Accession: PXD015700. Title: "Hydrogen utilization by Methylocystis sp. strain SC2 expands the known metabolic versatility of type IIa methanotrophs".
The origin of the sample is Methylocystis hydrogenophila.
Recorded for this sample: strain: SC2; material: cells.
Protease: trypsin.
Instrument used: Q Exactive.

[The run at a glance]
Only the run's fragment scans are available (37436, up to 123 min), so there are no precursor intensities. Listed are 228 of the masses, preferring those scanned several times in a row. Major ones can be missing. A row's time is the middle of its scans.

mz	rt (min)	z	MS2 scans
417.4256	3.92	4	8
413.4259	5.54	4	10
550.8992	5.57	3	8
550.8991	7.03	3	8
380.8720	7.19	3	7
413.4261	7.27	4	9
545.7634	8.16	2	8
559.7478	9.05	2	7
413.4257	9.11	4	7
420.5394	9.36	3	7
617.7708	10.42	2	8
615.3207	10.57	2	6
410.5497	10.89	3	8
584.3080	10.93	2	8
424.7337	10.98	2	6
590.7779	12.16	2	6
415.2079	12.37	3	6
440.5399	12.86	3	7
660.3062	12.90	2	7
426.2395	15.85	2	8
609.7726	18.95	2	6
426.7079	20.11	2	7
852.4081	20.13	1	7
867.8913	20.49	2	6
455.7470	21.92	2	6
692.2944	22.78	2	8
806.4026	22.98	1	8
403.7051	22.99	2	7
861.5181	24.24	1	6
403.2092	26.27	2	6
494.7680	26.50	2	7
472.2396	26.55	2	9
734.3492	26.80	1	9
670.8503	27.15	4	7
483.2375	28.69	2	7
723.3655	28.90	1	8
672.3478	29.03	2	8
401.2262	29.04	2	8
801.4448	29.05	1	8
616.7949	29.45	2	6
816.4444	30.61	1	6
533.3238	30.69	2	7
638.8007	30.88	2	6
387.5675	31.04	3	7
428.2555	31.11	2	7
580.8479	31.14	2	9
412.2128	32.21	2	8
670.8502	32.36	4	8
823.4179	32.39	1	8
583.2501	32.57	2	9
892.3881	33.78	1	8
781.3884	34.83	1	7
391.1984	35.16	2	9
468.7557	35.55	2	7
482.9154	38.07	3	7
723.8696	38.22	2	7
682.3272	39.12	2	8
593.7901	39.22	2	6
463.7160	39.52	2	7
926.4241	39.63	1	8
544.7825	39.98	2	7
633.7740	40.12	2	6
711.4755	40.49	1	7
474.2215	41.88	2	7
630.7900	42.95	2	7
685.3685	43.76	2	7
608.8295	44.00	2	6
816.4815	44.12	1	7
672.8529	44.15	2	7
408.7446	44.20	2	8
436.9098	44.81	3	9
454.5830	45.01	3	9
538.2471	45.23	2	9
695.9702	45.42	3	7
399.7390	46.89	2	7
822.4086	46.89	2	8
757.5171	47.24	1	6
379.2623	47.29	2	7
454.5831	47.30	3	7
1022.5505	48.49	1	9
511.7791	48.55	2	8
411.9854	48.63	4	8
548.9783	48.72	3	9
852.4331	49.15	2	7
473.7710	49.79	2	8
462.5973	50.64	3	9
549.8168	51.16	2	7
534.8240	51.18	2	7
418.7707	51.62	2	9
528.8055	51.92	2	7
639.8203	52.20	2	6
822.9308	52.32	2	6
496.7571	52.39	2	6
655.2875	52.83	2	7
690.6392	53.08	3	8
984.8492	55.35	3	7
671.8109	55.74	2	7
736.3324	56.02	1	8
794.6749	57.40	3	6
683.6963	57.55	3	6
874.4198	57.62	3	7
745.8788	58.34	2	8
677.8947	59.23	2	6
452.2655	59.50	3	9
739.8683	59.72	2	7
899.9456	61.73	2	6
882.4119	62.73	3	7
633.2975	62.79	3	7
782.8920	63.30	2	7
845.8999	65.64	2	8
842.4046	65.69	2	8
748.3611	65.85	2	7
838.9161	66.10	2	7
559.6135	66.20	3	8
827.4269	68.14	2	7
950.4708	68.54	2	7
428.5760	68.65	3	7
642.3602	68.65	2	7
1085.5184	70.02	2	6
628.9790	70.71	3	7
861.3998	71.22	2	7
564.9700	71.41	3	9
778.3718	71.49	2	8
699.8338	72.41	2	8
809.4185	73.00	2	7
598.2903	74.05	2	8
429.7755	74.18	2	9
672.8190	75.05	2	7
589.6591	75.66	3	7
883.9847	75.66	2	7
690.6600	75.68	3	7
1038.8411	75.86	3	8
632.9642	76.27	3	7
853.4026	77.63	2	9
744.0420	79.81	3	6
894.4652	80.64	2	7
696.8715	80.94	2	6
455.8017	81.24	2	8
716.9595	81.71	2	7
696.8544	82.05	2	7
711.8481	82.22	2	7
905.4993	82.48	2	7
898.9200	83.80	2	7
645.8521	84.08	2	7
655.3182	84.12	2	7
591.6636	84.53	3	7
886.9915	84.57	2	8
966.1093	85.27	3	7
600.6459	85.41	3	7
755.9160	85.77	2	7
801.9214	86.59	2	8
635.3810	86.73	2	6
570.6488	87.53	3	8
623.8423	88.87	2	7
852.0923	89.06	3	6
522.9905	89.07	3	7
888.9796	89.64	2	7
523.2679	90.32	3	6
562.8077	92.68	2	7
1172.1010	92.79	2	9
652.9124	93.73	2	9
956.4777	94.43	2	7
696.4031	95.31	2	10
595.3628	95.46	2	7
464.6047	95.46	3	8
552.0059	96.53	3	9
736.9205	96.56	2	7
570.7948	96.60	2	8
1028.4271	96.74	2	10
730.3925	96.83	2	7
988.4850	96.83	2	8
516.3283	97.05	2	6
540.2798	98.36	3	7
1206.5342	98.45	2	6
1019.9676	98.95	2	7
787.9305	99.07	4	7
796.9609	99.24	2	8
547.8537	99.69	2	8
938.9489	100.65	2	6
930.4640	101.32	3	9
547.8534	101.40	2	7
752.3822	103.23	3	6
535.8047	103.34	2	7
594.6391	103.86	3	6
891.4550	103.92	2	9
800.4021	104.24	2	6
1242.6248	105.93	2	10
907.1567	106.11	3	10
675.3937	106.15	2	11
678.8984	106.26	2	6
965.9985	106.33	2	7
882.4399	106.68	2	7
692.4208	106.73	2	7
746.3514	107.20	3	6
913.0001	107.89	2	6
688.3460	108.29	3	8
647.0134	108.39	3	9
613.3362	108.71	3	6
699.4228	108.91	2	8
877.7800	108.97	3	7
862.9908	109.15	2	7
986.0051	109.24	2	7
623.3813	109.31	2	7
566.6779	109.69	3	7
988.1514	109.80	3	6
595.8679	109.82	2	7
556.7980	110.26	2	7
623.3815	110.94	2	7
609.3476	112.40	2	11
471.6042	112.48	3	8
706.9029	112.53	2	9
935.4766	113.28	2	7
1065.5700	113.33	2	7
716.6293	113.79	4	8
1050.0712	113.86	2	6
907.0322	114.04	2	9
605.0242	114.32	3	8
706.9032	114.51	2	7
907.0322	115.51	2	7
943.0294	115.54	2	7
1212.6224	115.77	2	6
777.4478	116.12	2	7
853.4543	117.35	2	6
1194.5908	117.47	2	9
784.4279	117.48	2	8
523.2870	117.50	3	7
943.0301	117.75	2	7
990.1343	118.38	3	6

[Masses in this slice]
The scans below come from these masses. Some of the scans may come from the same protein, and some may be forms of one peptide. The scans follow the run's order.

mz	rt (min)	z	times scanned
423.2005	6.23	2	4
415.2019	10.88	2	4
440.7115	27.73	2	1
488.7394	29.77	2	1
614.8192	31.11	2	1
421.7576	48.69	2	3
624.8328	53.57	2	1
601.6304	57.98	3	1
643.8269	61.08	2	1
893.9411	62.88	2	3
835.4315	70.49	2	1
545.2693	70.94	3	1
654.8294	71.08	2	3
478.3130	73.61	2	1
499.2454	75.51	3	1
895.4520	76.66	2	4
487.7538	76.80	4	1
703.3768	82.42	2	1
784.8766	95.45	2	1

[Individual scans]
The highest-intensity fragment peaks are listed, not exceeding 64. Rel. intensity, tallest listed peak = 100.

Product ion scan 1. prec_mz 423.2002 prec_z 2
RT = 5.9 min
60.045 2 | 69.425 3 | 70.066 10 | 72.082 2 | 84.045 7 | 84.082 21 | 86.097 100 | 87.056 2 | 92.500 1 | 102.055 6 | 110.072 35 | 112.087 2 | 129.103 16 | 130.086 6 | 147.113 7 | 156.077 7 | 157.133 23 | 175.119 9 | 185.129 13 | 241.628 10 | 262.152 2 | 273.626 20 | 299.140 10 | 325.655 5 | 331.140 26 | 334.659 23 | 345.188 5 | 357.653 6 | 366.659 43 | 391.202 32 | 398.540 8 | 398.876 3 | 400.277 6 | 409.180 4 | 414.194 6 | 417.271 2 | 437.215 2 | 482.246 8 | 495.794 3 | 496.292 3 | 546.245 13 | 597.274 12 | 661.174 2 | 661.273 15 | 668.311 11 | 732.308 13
Peak identities:
- 175.119: y1
- 262.152: y2
- 546.245: y4
- 273.626: y4^2
- 661.273: y5
- 331.140: y5^2
- 732.308: y6
- 366.659: y6^2
- 185.129: b2
- 437.215: b4
- 345.188: y3-CH4SO
- 482.246: y4-CH4SO
- 241.628: y4-CH4SO^2
- 597.274: y5-CH4SO
- 299.140: y5-CH4SO^2
- 668.311: y6-CH4SO
- 334.659: y6-CH4SO^2
- 357.653: y6-H2O^2
- 157.133: a2
- 391.202: prec-CH4SO^2
- 414.194: prec-H2O^2
- 60.045: immonium S
- 86.097: immonium L/I
- 110.072: immonium H
- 112.087: immonium R-NH3
Matches:
  IADHM(+15.99)SR	99%

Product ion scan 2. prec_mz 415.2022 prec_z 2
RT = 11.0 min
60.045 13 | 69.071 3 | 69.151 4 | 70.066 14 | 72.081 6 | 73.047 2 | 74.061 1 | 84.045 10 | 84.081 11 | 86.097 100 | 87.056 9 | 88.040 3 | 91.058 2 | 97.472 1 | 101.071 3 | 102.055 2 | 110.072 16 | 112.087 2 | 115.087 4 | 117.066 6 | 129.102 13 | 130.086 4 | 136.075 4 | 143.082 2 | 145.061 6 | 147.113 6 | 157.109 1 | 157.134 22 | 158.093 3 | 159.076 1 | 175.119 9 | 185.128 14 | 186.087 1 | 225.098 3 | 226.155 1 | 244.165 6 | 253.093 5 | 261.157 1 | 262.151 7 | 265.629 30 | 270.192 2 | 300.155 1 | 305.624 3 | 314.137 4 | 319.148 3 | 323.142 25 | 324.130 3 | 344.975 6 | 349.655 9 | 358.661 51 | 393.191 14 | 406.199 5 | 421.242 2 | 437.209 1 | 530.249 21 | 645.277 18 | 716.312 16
Relative to scan 1, the neutral mass is about 16.00 Da lighter. Recurring here: scan 1's b2, b4, y1 and y2. Moved by the same mass, divided by the ion's charge: scan 1's y4 to 530.249, y4^2 to 265.629, y5 to 645.277, y5^2 to 323.142, y6 to 716.312.
Peak identities:
- 175.119: y1
- 262.151: y2
- 393.191: y3
- 530.249: y4
- 265.629: y4^2
- 645.277: y5
- 323.142: y5^2
- 716.312: y6
- 358.661: y6^2
- 185.128: b2
- 300.155: b3
- 437.209: b4
- 157.109: y1-H2O
- 158.093: y1-NH3
- 314.137: y5-H2O^2
- 349.655: y6-H2O^2
- 157.134: a2
- 406.199: prec-H2O^2
- 225.098: internal-DH-CO
- 253.093: internal-DH
- 324.130: internal-ADH
- 60.045: immonium S
- 86.097: immonium L/I
- 88.040: immonium D
- 110.072: immonium H
- 112.087: immonium R-NH3
Matches:
  IADHMSR	99%

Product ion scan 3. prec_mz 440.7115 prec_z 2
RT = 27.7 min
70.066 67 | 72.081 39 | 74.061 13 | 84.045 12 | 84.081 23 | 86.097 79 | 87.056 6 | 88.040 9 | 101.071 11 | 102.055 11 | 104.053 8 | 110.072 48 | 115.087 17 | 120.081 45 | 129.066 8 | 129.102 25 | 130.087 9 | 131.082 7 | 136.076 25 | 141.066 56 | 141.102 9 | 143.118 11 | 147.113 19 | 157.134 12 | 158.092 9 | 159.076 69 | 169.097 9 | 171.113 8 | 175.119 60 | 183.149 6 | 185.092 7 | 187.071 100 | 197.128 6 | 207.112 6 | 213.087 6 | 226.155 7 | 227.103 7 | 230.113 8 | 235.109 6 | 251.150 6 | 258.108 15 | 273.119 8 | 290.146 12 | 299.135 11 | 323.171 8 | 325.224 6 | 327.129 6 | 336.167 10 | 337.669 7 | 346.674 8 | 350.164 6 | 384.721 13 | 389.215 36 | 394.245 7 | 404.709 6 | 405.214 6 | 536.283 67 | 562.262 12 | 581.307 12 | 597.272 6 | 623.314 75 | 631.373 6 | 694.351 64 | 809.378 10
Peak identities:
- 175.119: y1
- 290.146: y2
- 389.215: y3
- 536.283: y4
- 623.314: y5
- 694.351: y6
- 809.378: y7
- 187.071: b2
- 258.108: b3
- 158.092: y1-NH3
- 273.119: y2-NH3
- 327.129: b4-H2O
- 159.076: a2
- 230.113: a3
- 207.112: internal-SF-CO
- 235.109: internal-SF
- 405.214: internal-ASFV
- 72.081: immonium V
- 88.040: immonium D
- 120.081: immonium F
Matches:
  ADASFVDR	99%

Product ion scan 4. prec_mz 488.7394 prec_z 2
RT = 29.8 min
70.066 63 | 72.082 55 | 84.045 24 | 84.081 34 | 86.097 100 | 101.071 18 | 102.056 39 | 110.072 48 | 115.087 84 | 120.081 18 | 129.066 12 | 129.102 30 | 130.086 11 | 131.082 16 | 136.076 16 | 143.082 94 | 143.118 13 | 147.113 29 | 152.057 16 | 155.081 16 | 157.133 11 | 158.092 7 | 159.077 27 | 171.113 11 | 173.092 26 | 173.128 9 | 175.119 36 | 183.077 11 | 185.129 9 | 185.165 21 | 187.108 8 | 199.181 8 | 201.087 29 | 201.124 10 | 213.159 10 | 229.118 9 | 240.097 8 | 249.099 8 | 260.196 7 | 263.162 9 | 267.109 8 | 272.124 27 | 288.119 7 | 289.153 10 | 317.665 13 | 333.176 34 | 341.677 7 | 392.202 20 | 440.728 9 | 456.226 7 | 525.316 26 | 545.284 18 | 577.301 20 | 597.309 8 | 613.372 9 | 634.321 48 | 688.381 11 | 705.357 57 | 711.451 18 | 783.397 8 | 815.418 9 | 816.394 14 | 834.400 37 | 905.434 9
Peak identities:
- 147.113: y1
- 333.176: y3
- 577.301: y5
- 289.153: y5^2
- 634.321: y6
- 317.665: y6^2
- 705.357: y7
- 834.400: y8
- 905.434: y9
- 143.082: b2
- 272.124: b3
- 129.102: y1-H2O
- 130.086: y1-NH3
- 816.394: y8-H2O
- 115.087: a2
- 70.066: immonium P
- 84.045: immonium E-H2O
- 84.081: immonium K-NH3
- 102.056: immonium E
- 120.081: immonium F
Matches:
  AAEAGPFGQ(+0.98)K	98%

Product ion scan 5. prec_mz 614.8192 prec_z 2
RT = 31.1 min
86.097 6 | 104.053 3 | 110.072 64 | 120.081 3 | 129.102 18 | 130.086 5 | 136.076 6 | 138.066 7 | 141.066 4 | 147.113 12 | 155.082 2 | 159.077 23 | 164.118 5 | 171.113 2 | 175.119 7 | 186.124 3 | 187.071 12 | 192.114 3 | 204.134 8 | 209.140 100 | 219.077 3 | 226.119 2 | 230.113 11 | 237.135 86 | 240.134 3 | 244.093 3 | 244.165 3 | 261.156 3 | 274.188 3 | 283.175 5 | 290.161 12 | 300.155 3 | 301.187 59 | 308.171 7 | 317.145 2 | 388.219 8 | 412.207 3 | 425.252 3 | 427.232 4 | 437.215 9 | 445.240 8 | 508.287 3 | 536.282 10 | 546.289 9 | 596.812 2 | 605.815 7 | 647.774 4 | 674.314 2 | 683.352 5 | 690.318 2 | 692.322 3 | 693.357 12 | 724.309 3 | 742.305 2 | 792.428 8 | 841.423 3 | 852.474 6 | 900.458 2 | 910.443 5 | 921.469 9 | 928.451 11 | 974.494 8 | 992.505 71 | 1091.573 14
Peak identities:
- 147.113: y1
- 204.134: y2
- 301.187: y3
- 388.219: y4
- 445.240: y5
- 546.289: y6
- 693.357: y7
- 792.428: y8
- 921.469: y9
- 992.505: y10
- 1091.573: y11
- 237.135: b2
- 308.171: b3
- 437.215: b4
- 536.282: b5
- 683.352: b6
- 841.423: b8
- 928.451: b9
- 129.102: y1-H2O
- 130.086: y1-NH3
- 186.124: y2-H2O
- 283.175: y3-H2O
- 427.232: y5-H2O
- 974.494: y10-H2O
- 290.161: b3-H2O
- 412.207: b8-H2O^2
- 910.443: b9-H2O
- 209.140: a2
- 508.287: a5
- 900.458: a9
- 605.815: prec-H2O^2
- 141.066: internal-TG-H2O
- 155.082: internal-PG
- 159.077: internal-TG
- 171.113: internal-VA
- 300.155: internal-VAE
- 110.072: immonium H
- 120.081: immonium F
Matches:
  HVAEVFTGSPGK	99%

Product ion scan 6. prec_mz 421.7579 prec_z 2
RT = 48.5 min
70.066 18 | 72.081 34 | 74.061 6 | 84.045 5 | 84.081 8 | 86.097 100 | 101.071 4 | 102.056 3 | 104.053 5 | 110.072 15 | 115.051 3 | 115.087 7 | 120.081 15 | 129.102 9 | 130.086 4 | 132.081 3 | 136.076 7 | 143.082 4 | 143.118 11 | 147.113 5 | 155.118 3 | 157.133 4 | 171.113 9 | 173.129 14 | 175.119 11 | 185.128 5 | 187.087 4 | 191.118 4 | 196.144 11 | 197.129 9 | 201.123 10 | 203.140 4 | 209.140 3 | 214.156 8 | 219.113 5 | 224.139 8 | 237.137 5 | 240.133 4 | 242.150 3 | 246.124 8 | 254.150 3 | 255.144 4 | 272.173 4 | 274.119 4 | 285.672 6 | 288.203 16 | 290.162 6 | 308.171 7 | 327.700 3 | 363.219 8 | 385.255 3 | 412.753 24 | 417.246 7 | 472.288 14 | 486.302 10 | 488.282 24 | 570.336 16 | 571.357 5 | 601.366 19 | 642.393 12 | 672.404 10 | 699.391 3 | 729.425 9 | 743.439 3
Peak identities:
- 175.119: y1
- 272.173: y2
- 385.255: y3
- 472.288: y4
- 571.357: y5
- 672.404: y6
- 743.439: y7
- 171.113: b2
- 255.144: y2-NH3
- 327.700: y6-H2O^2
- 363.219: y7-H2O^2
- 254.150: b3-H2O
- 143.118: a2
- 412.753: prec-H2O^2
- 173.129: internal-TV-CO
- 201.123: internal-TV
- 70.066: immonium P
- 72.081: immonium V
- 74.061: immonium T
- 86.097: immonium L/I
Matches:
  VATVSLPR	90%

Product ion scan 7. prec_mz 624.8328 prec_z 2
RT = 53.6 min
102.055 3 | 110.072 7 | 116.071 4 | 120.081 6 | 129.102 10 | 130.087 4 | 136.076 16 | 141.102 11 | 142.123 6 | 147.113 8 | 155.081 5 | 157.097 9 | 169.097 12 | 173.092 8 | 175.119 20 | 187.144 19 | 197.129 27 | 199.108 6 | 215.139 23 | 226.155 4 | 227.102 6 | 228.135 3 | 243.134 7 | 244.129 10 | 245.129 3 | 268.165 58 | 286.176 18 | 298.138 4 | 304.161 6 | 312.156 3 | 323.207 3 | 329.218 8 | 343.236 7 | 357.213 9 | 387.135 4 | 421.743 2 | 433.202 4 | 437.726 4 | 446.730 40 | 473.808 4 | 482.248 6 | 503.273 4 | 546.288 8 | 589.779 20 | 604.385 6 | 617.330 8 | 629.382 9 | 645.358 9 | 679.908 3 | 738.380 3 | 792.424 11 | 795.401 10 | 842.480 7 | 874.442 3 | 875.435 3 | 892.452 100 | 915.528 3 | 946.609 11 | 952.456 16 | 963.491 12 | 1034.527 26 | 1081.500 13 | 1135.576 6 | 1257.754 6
Peak identities:
- 175.119: y1
- 738.380: y6
- 795.401: y7
- 892.452: y8
- 446.730: y8^2
- 963.491: y9
- 482.248: y9^2
- 1034.527: y10
- 1135.576: y11
- 215.139: b2
- 286.176: b3
- 357.213: b4
- 874.442: y8-H2O
- 437.726: y8-H2O^2
- 197.129: b2-H2O
- 268.165: b3-H2O
- 187.144: a2
- 329.218: a4
- 155.081: internal-PG
- 173.092: internal-TA
- 244.129: internal-TAA
- 120.081: immonium F
Matches:
  ITAAPGSTFIDR	99%
Another precursor seems to contribute: APEC(+57.02)FVIEER, 2+, precursor 625.30. Ions: b2 169.097, b3 298.138, y2 304.161, y3 433.202, y4 546.288, y5 645.358, y6 792.424, y7 952.456, y8 1081.500

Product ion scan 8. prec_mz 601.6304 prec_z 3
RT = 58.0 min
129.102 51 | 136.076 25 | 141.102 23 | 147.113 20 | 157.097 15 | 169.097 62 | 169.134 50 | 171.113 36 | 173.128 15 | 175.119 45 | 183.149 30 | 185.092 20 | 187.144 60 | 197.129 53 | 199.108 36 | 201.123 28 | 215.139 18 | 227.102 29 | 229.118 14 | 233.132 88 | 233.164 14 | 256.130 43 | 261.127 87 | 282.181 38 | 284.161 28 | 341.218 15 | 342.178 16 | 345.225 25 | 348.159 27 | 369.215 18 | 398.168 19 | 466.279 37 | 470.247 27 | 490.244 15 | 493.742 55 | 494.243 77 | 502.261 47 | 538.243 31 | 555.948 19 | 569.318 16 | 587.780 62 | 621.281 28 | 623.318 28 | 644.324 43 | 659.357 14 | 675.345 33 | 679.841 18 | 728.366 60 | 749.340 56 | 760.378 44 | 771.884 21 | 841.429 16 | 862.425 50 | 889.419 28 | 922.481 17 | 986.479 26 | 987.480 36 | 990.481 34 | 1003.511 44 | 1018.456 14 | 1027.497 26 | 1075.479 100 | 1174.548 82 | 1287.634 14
Peak identities:
- 175.119: y1
- 345.225: y3
- 623.318: y5
- 760.378: y6
- 889.419: y7
- 1018.456: y8
- 1075.479: y9
- 538.243: y9^2
- 1174.548: y10
- 587.780: y10^2
- 1287.634: y11
- 644.324: y11^2
- 679.841: y12^2
- 728.366: y13^2
- 771.884: y14^2
- 261.127: b2
- 348.159: b3
- 197.129: b2-CH4SO
- 284.161: b3-CH4SO
- 233.132: a2
- 256.130: internal-SPA
- 282.181: internal-PAI
- 341.218: internal-AIVG
- 369.215: internal-LSPA
- 136.076: immonium Y
Matches:
  M(+15.99)LSPAIVGEEHYDVAR	99%
Another precursor seems to contribute: VNQLQMWER, 2+, precursor 602.30. Ions: b3 342.178, y3 490.244, y4 621.281, y5 749.340, y6 862.425, y7 990.481

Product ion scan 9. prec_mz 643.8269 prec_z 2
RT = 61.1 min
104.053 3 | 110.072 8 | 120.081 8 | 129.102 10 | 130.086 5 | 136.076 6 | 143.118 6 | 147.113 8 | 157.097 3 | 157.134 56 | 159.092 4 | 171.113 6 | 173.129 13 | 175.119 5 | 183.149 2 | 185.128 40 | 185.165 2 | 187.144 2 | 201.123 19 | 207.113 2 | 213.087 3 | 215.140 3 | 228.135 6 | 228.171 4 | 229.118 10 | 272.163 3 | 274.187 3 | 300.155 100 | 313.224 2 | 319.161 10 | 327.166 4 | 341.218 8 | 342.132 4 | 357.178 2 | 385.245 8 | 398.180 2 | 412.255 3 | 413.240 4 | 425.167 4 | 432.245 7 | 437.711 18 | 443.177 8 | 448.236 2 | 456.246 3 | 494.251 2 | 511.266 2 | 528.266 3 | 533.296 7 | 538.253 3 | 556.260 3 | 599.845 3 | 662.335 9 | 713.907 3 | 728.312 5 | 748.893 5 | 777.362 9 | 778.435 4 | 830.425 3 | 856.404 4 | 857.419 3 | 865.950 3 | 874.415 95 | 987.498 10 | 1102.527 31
Peak identities:
- 147.113: y1
- 319.161: y3
- 432.245: y4
- 533.296: y5
- 662.335: y6
- 777.362: y7
- 874.415: y8
- 437.711: y8^2
- 987.498: y9
- 494.251: y9^2
- 1102.527: y10
- 185.128: b2
- 300.155: b3
- 413.240: b4
- 129.102: y1-H2O
- 130.086: y1-NH3
- 856.404: y8-H2O
- 157.134: a2
- 272.163: a3
- 385.245: a4
- 143.118: internal-IG-CO
- 171.113: internal-IG
- 187.144: internal-TI-CO
- 201.123: internal-LD-CO
- 213.087: internal-PD
- 215.140: internal-TI
- 229.118: internal-LD
- 342.132: internal-PDE
- 443.177: internal-PDET
- 556.260: internal-PDETI
Matches:
  ALDLPDETIGDK	99%

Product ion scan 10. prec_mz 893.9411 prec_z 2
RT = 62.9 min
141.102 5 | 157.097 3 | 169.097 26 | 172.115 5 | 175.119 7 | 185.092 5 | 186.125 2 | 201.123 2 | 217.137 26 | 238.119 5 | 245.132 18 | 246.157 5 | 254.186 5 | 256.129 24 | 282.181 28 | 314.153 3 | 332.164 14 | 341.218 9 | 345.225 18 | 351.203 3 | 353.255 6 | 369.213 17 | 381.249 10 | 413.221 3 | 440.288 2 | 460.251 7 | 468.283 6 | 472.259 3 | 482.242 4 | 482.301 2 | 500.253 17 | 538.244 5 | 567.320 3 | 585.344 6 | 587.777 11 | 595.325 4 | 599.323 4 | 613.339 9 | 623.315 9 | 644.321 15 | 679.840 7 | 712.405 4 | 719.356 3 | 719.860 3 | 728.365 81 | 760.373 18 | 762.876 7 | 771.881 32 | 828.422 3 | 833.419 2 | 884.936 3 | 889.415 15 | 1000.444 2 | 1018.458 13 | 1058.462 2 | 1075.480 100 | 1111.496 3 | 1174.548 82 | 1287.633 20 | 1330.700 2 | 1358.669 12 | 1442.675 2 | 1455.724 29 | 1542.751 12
Relative to scan 8, the neutral mass is about 16.00 Da lighter. Recurring here: that scan's y9^2, y10, y10^2, y11, y11^2, y12^2, y13^2 and y14^2. Shifted by that mass: scan 8's b2 to 245.132, b3 to 332.164.
Peak identities:
- 175.119: y1
- 246.157: y2
- 345.225: y3
- 460.251: y4
- 623.315: y5
- 760.373: y6
- 889.415: y7
- 1018.458: y8
- 1075.480: y9
- 538.244: y9^2
- 1174.548: y10
- 587.777: y10^2
- 1287.633: y11
- 644.321: y11^2
- 1358.669: y12
- 679.840: y12^2
- 1455.724: y13
- 728.365: y13^2
- 1542.751: y14
- 771.881: y14^2
- 828.422: y15^2
- 245.132: b2
- 332.164: b3
- 500.253: b5
- 613.339: b6
- 712.405: b7
- 1000.444: y8-H2O
- 1058.462: y9-NH3
- 719.356: y13-H2O^2
- 762.876: y14-H2O^2
- 314.153: b3-H2O
- 482.242: b5-H2O
- 595.325: b6-H2O
- 217.137: a2
- 472.259: a5
- 585.344: a6
- 884.936: prec-H2O^2
- 141.102: internal-PA-CO
- 157.097: internal-VG
- 169.097: internal-PA
- 185.092: internal-SP
- 201.123: internal-LS
- 238.119: internal-SPA-H2O
- 256.129: internal-SPA
- 282.181: internal-PAI
- 341.218: internal-AIVG
- 369.213: internal-LSPA
- 381.249: internal-PAIV
- 719.860: y13-H2O^2 iso1
Matches:
  MLSPAIVGEEHYDVAR	99%

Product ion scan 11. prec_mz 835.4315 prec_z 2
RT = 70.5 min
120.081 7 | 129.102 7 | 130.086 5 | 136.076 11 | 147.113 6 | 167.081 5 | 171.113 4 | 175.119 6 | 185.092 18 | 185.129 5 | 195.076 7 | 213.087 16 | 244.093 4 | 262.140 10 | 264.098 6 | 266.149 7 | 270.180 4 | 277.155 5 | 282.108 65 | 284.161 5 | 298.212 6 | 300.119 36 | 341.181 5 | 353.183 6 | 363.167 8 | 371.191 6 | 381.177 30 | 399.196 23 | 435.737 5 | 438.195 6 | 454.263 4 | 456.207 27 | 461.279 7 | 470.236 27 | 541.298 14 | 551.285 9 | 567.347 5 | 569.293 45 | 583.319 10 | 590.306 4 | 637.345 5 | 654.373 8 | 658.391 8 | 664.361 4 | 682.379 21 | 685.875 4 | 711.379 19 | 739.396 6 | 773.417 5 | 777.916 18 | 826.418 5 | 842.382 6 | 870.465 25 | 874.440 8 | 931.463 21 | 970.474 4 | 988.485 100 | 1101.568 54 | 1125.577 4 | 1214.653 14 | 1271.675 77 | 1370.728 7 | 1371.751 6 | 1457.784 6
Peak identities:
- 147.113: y1
- 262.140: y2
- 399.196: y3
- 470.236: y4
- 583.319: y5
- 711.379: y7
- 874.440: y8
- 931.463: y9
- 988.485: y10
- 1101.568: y11
- 551.285: y11^2
- 1214.653: y12
- 685.875: y14^2
- 1457.784: y15
- 777.916: y16^2
- 213.087: b2
- 300.119: b3
- 456.207: b5
- 569.293: b6
- 682.379: b7
- 739.396: b8
- 129.102: y1-H2O
- 130.086: y1-NH3
- 970.474: y10-H2O
- 195.076: b2-H2O
- 282.108: b3-H2O
- 381.177: b4-H2O
- 438.195: b5-H2O
- 664.361: b7-H2O
- 185.092: a2
- 541.298: a6
- 826.418: prec-H2O^2
- 171.113: internal-GL
- 185.129: internal-AI
- 266.149: internal-PSV-H2O
- 270.180: internal-VGL
- 284.161: internal-PSV
- 341.181: internal-PSVG
- 454.263: internal-PSVGL
- 567.347: internal-PSVGLL
- 136.076: immonium Y
Matches:
  DPSVGLLGGYGAIAHDK	65%
  DPSVGLIGGYGAIAHDK	35%

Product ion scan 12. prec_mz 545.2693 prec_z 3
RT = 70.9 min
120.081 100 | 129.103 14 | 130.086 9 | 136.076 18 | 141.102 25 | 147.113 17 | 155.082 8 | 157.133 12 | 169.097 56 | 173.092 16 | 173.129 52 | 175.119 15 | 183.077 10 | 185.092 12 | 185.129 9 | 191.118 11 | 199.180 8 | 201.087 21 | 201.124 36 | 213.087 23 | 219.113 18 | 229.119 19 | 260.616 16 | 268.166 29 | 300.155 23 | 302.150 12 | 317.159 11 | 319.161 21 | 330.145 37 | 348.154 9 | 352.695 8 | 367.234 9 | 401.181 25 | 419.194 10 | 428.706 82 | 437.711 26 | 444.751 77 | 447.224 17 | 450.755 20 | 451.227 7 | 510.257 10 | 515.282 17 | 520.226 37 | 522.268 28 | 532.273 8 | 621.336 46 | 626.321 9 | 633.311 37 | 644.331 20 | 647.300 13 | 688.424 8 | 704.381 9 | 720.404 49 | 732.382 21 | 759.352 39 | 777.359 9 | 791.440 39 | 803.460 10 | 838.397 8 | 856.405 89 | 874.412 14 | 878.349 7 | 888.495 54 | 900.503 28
Compared with scan 9, this peptide measures about 347.15 Da heavier. The peaks in common include scan 9's y1, y3, y7, y8 and y8^2. Shifted by that mass: scan 9's b2 to 532.273 (b5 here), b3 to 647.300 (b6 here).
Peak identities:
- 147.113: y1
- 319.161: y3
- 777.359: y7
- 874.412: y8
- 437.711: y8^2
- 201.087: b2
- 348.154: b3
- 419.194: b4
- 532.273: b5
- 647.300: b6
- 129.103: y1-H2O
- 130.086: y1-NH3
- 515.282: y5-H2O
- 644.331: y6-H2O
- 759.352: y7-H2O
- 856.405: y8-H2O
- 428.706: y8-H2O^2
- 183.077: b2-H2O
- 330.145: b3-H2O
- 401.181: b4-H2O
- 173.092: a2
- 300.155: internal-ALD
- 447.224: internal-FALD
- 120.081: immonium F
Matches:
  EAFALDLPDETIGDK	99%

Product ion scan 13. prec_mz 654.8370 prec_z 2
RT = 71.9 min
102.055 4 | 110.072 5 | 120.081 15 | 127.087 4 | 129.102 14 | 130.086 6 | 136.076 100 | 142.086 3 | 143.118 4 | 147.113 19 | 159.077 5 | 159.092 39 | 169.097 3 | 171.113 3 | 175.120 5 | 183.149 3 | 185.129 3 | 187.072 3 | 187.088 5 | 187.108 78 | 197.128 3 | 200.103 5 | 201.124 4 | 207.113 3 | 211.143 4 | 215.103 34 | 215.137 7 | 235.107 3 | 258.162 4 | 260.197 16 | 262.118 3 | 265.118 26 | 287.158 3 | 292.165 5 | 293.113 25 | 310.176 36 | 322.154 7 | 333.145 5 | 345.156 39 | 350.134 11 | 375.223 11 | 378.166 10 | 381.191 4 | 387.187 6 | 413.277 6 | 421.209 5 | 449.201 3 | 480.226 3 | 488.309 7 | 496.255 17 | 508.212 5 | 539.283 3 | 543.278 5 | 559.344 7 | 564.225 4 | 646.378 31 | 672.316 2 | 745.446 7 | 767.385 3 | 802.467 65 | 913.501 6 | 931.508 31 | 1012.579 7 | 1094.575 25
Peak identities:
- 147.113: y1
- 260.197: y2
- 375.223: y3
- 488.309: y4
- 559.344: y5
- 646.378: y6
- 745.446: y7
- 802.467: y8
- 931.508: y9
- 1094.575: y10
- 215.103: b2
- 378.166: b3
- 564.225: b5
- 129.102: y1-H2O
- 130.086: y1-NH3
- 913.501: y9-H2O
- 187.108: a2
- 159.077: internal-SA
- 185.129: internal-AL
- 187.072: internal-EG
- 265.118: internal-YE-CO
- 293.113: internal-YE
- 350.134: internal-YEG
- 387.187: internal-SALD
- 449.201: internal-VYEG
- 102.055: immonium E
- 136.076: immonium Y
Matches:
  DVYEGVSALDLK	99%

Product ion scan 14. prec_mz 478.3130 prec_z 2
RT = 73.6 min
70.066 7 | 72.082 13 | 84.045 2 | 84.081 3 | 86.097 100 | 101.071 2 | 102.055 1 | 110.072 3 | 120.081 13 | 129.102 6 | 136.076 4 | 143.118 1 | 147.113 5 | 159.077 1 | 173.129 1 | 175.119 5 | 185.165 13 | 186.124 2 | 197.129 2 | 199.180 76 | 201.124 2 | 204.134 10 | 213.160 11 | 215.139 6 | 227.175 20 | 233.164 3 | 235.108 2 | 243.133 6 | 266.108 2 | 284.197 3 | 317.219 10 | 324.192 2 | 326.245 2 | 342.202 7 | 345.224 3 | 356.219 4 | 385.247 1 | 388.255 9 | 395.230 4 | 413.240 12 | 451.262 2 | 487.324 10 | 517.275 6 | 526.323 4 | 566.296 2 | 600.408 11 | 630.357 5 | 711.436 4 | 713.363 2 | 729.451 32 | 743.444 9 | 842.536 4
Peak identities:
- 147.113: y1
- 204.134: y2
- 317.219: y3
- 388.255: y4
- 487.324: y5
- 600.408: y6
- 729.451: y7
- 842.536: y8
- 227.175: b2
- 356.219: b3
- 129.102: y1-H2O
- 186.124: y2-H2O
- 711.436: y7-H2O
- 199.180: a2
- 185.165: internal-IV-CO
- 213.160: internal-IV
- 215.139: internal-IE-CO
- 243.133: internal-IE
- 284.197: internal-IVA
- 324.192: internal-EIV-H2O
- 342.202: internal-EIV
- 413.240: internal-EIVA
- 72.082: immonium V
- 84.045: immonium E-H2O
- 84.081: immonium K-NH3
- 86.097: immonium L/I
- 102.055: immonium E
Matches:
  LIEIVAIGK	99%

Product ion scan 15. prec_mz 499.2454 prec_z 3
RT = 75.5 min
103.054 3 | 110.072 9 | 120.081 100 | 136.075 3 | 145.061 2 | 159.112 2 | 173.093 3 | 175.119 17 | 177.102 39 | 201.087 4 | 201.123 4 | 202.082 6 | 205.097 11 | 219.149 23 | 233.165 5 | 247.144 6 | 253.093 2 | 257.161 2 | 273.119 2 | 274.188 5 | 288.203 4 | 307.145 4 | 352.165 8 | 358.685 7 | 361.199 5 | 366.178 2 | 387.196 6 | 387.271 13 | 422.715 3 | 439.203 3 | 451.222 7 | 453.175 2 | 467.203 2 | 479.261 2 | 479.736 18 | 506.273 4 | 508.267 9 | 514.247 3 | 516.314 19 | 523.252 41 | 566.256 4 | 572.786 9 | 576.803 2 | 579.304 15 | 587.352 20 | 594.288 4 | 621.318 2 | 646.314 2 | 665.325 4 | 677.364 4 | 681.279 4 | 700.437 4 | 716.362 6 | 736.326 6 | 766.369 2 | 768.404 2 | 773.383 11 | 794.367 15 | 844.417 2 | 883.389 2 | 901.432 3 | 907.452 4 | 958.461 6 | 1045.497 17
Peak identities:
- 175.119: y1
- 361.199: y2
- 508.267: y3
- 579.304: y4
- 716.362: y5
- 358.685: y5^2
- 773.383: y6
- 387.196: y6^2
- 844.417: y7
- 422.715: y7^2
- 451.222: y8^2
- 958.461: y9
- 479.736: y9^2
- 1045.497: y10
- 523.252: y10^2
- 572.786: y11^2
- 646.314: y12^2
- 205.097: b2
- 352.165: b3
- 514.247: y10-H2O^2
- 177.102: a2
- 145.061: internal-SG
- 202.082: internal-SGG
- 219.149: internal-FV-CO
- 247.144: internal-FV
- 273.119: internal-SGGA
- 110.072: immonium H
- 120.081: immonium F
Matches:
  GFFVSGGAGHAFWR	99%

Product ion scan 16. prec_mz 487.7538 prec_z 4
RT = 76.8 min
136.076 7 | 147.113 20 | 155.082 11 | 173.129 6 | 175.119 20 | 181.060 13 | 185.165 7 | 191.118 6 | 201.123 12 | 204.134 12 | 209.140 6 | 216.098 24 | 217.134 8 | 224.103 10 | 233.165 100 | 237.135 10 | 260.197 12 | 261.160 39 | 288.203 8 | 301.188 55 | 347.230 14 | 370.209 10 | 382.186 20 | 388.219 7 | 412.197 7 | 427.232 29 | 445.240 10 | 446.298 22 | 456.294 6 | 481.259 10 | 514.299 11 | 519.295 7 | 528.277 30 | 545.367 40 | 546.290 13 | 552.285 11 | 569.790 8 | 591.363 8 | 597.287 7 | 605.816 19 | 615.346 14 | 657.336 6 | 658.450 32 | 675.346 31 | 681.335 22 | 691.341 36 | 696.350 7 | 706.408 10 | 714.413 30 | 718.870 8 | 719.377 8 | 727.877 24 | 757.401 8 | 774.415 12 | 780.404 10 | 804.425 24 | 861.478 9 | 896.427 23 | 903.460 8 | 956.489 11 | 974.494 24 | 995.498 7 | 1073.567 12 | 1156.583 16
Compared with scan 5, this peptide measures about 719.36 Da heavier. The peaks in common include that scan's y1, y2, y3, y4, y5 and y6. Shifted by that mass: scan 5's b4 to 1156.583 (b10 here).
Peak identities:
- 147.113: y1
- 204.134: y2
- 301.188: y3
- 388.219: y4
- 445.240: y5
- 546.290: y6
- 261.160: b2
- 1156.583: b10
- 370.209: y4-H2O
- 427.232: y5-H2O
- 528.277: y6-H2O
- 675.346: y7-H2O
- 774.415: y8-H2O
- 903.460: y9-H2O
- 974.494: y10-H2O
- 1073.567: y11-H2O
- 605.816: y12-H2O^2
- 727.877: y14-H2O^2
- 569.790: b10-H2O^2
- 233.165: a2
- 155.082: internal-PG
- 173.129: internal-LS-CO
- 201.123: internal-LS
- 209.140: internal-HV-CO
- 216.098: internal-SQ
- 237.135: internal-HV
- 382.186: internal-PFH
- 481.259: internal-PFHV
- 681.335: internal-PFHVAE
Matches:
  FLSQPFHVAEVFTGSPGK	99%

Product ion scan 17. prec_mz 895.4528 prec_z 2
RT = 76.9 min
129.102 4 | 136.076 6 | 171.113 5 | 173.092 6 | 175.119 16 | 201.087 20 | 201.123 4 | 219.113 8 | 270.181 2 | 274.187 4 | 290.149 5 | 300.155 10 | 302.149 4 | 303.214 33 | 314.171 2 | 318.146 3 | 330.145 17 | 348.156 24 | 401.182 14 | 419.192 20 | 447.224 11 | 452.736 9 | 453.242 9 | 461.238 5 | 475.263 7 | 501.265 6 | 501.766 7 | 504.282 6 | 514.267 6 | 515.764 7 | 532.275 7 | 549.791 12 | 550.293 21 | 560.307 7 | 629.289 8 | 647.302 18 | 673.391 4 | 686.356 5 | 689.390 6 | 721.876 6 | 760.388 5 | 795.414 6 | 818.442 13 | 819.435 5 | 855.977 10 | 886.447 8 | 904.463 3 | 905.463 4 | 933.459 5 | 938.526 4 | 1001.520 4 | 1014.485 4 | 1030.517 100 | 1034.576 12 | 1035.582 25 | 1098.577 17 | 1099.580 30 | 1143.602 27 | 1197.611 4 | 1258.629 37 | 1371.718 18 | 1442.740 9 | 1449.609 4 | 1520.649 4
Against scan 12, the neutral mass is about 156.10 Da heavier. The peaks in common include scan 12's b2, b3, b4, b5 and b6. Moved by the same mass, divided by the ion's charge: that scan's y1 to 303.214 (y2 here), y3 to 475.263 (y4 here), y7 to 933.459 (y8 here), y8 to 1030.517 (y9 here), y8^2 to 515.764 (y9^2 here).
Peak identities:
- 175.119: y1
- 303.214: y2
- 475.263: y4
- 689.390: y6
- 818.442: y7
- 933.459: y8
- 1030.517: y9
- 515.764: y9^2
- 1143.602: y10
- 1258.629: y11
- 1371.718: y12
- 686.356: y12^2
- 1442.740: y13
- 721.876: y13^2
- 795.414: y14^2
- 201.087: b2
- 348.156: b3
- 419.192: b4
- 532.275: b5
- 647.302: b6
- 760.388: b7
- 330.145: b3-H2O
- 401.182: b4-H2O
- 514.267: b5-H2O
- 629.289: b6-H2O
- 173.092: a2
- 504.282: a5
- 886.447: prec-H2O^2
- 171.113: internal-IG
- 219.113: internal-AF
- 290.149: internal-AFA
- 300.155: internal-ALD
- 447.224: internal-FALD
Matches:
  EAFALDLPDETIGDKR	99%

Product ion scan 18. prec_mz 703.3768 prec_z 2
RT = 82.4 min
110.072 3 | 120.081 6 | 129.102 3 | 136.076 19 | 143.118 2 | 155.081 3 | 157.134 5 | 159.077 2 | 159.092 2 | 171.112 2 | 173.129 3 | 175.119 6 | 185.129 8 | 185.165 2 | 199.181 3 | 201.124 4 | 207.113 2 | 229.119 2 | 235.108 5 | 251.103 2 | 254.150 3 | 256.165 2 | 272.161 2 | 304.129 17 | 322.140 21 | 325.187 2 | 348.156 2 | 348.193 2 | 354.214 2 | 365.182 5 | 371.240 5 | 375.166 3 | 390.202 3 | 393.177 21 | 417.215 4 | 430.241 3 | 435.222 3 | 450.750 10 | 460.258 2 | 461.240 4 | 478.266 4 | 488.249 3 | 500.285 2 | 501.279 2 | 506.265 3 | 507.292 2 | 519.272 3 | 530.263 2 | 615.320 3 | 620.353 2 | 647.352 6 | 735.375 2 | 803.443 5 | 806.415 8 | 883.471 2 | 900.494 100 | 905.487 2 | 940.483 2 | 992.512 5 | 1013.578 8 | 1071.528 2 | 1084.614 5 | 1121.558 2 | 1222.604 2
Peak identities:
- 175.119: y1
- 371.240: y3
- 500.285: y4
- 647.352: y5
- 803.443: y7
- 900.494: y8
- 450.750: y8^2
- 1013.578: y9
- 507.292: y9^2
- 1084.614: y10
- 159.077: b2
- 322.140: b3
- 393.177: b4
- 506.265: b5
- 354.214: y3-NH3
- 883.471: y8-NH3
- 304.129: b3-H2O
- 375.166: b4-H2O
- 488.249: b5-H2O
- 365.182: a4
- 478.266: a5
- 155.081: internal-PG
- 207.113: internal-YA-CO
- 235.108: internal-YA
- 251.103: internal-SY
- 254.150: internal-PGV
- 348.193: internal-YAL
- 435.222: internal-SYAL
- 530.263: internal-PGVFE
- 120.081: immonium F
- 136.076: immonium Y
Matches:
  ASYALPGVFEPVR	99%
Another precursor seems to contribute: IATESVADFLAGGR, 2+, precursor 703.87. Ions: b2 185.129, y6 620.353, y7 735.375, y8 806.415, y9 905.487, y10 992.512, y11 1121.558, y12 1222.604

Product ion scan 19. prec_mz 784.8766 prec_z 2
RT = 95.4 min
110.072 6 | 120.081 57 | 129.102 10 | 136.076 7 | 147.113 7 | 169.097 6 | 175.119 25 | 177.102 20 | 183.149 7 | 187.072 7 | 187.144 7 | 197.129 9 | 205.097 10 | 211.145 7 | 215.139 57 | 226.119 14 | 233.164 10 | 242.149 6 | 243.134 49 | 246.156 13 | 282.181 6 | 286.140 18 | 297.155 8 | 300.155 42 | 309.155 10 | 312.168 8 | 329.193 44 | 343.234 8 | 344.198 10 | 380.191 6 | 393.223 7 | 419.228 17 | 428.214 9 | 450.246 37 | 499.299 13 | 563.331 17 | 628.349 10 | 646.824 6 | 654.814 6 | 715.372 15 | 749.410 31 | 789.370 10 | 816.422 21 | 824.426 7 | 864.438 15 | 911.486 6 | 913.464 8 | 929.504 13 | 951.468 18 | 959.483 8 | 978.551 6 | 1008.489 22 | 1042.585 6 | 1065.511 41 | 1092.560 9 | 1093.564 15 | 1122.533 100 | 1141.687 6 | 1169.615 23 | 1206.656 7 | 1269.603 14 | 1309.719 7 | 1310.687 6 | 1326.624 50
Peak identities: no assignments
Matches: none found

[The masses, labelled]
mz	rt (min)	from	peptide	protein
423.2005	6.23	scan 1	IADHM(+15.99)SR	Flagellar motor protein MotA (A0ABX6EIL8)
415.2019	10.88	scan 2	IADHMSR	Flagellar motor protein MotA (A0ABX6EIL8)
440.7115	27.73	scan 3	ADASFVDR	NTE family protein rssA (A0ABX6EEU4)
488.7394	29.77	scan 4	AAEAGPFGQ(+0.98)K	NTE family protein rssA (A0ABX6EEU4)
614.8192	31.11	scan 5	HVAEVFTGSPGK	atpD
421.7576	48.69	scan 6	VATVSLPR	Trypsin (P00761) of Sus scrofa, a contaminant
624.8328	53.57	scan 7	ITAAPGSTFIDR	kdpB
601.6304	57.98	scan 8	M(+15.99)LSPAIVGEEHYDVAR	atpD
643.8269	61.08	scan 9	ALDLPDETIGDK	Flagellar motor protein MotA (A0ABX6EIL8)
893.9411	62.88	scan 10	MLSPAIVGEEHYDVAR	atpD
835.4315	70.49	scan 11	DPSVGLLGGYGAIAHDK (I or L uncertain)	Outer membrane protein beta-barrel domain-containing protein (A0ABX6EI46)
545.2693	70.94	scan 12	EAFALDLPDETIGDK	Flagellar motor protein MotA (A0ABX6EIL8)
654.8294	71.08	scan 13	DVYEGVSALDLK	kdpB
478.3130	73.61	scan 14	LIEIVAIGK	kdpB
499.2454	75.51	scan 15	GFFVSGGAGHAFWR	Outer membrane protein beta-barrel domain-containing protein (A0ABX6EI46)
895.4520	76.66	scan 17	EAFALDLPDETIGDKR	Flagellar motor protein MotA (A0ABX6EIL8)
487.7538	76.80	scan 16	FLSQPFHVAEVFTGSPGK	atpD
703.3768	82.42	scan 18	ASYALPGVFEPVR	NTE family protein rssA (A0ABX6EEU4)
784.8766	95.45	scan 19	unknown	-

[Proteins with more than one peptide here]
- Scans 1, 2, 9, 12 and 17: 4 peptides of Flagellar motor protein MotA (F7D13_11025, A0ABX6EIL8, Methylocystis rosea). These scans cover residues 72-87 and 90-96 of its 214 residues.
- Scans 3, 4 and 18: 3 peptides of NTE family protein rssA (F7D13_02365, A0ABX6EEU4, Methylocystis rosea). These scans cover residues 178-190 and 244-261 of its 351 residues.
- Scans 5, 8, 10 and 16: 3 peptides of ATP synthase subunit beta (atpD, A0A3G8M5E6, Methylocystis rosea). These scans cover residues 354-369 and 410-427 of its 475 residues.
- Scans 7, 13 and 14: 3 peptides of Potassium-transporting ATPase ATP-binding subunit (kdpB, A0A3G8M6N6, Methylocystis rosea). These scans cover residues 121-132, 196-207 and 558-566 of its 682 residues.
- Scans 11 and 15: 2 peptides of Outer membrane protein beta-barrel domain-containing protein (F7D13_10685, A0ABX6EI46, Methylocystis rosea). These scans cover residues 96-126 of its 298 residues.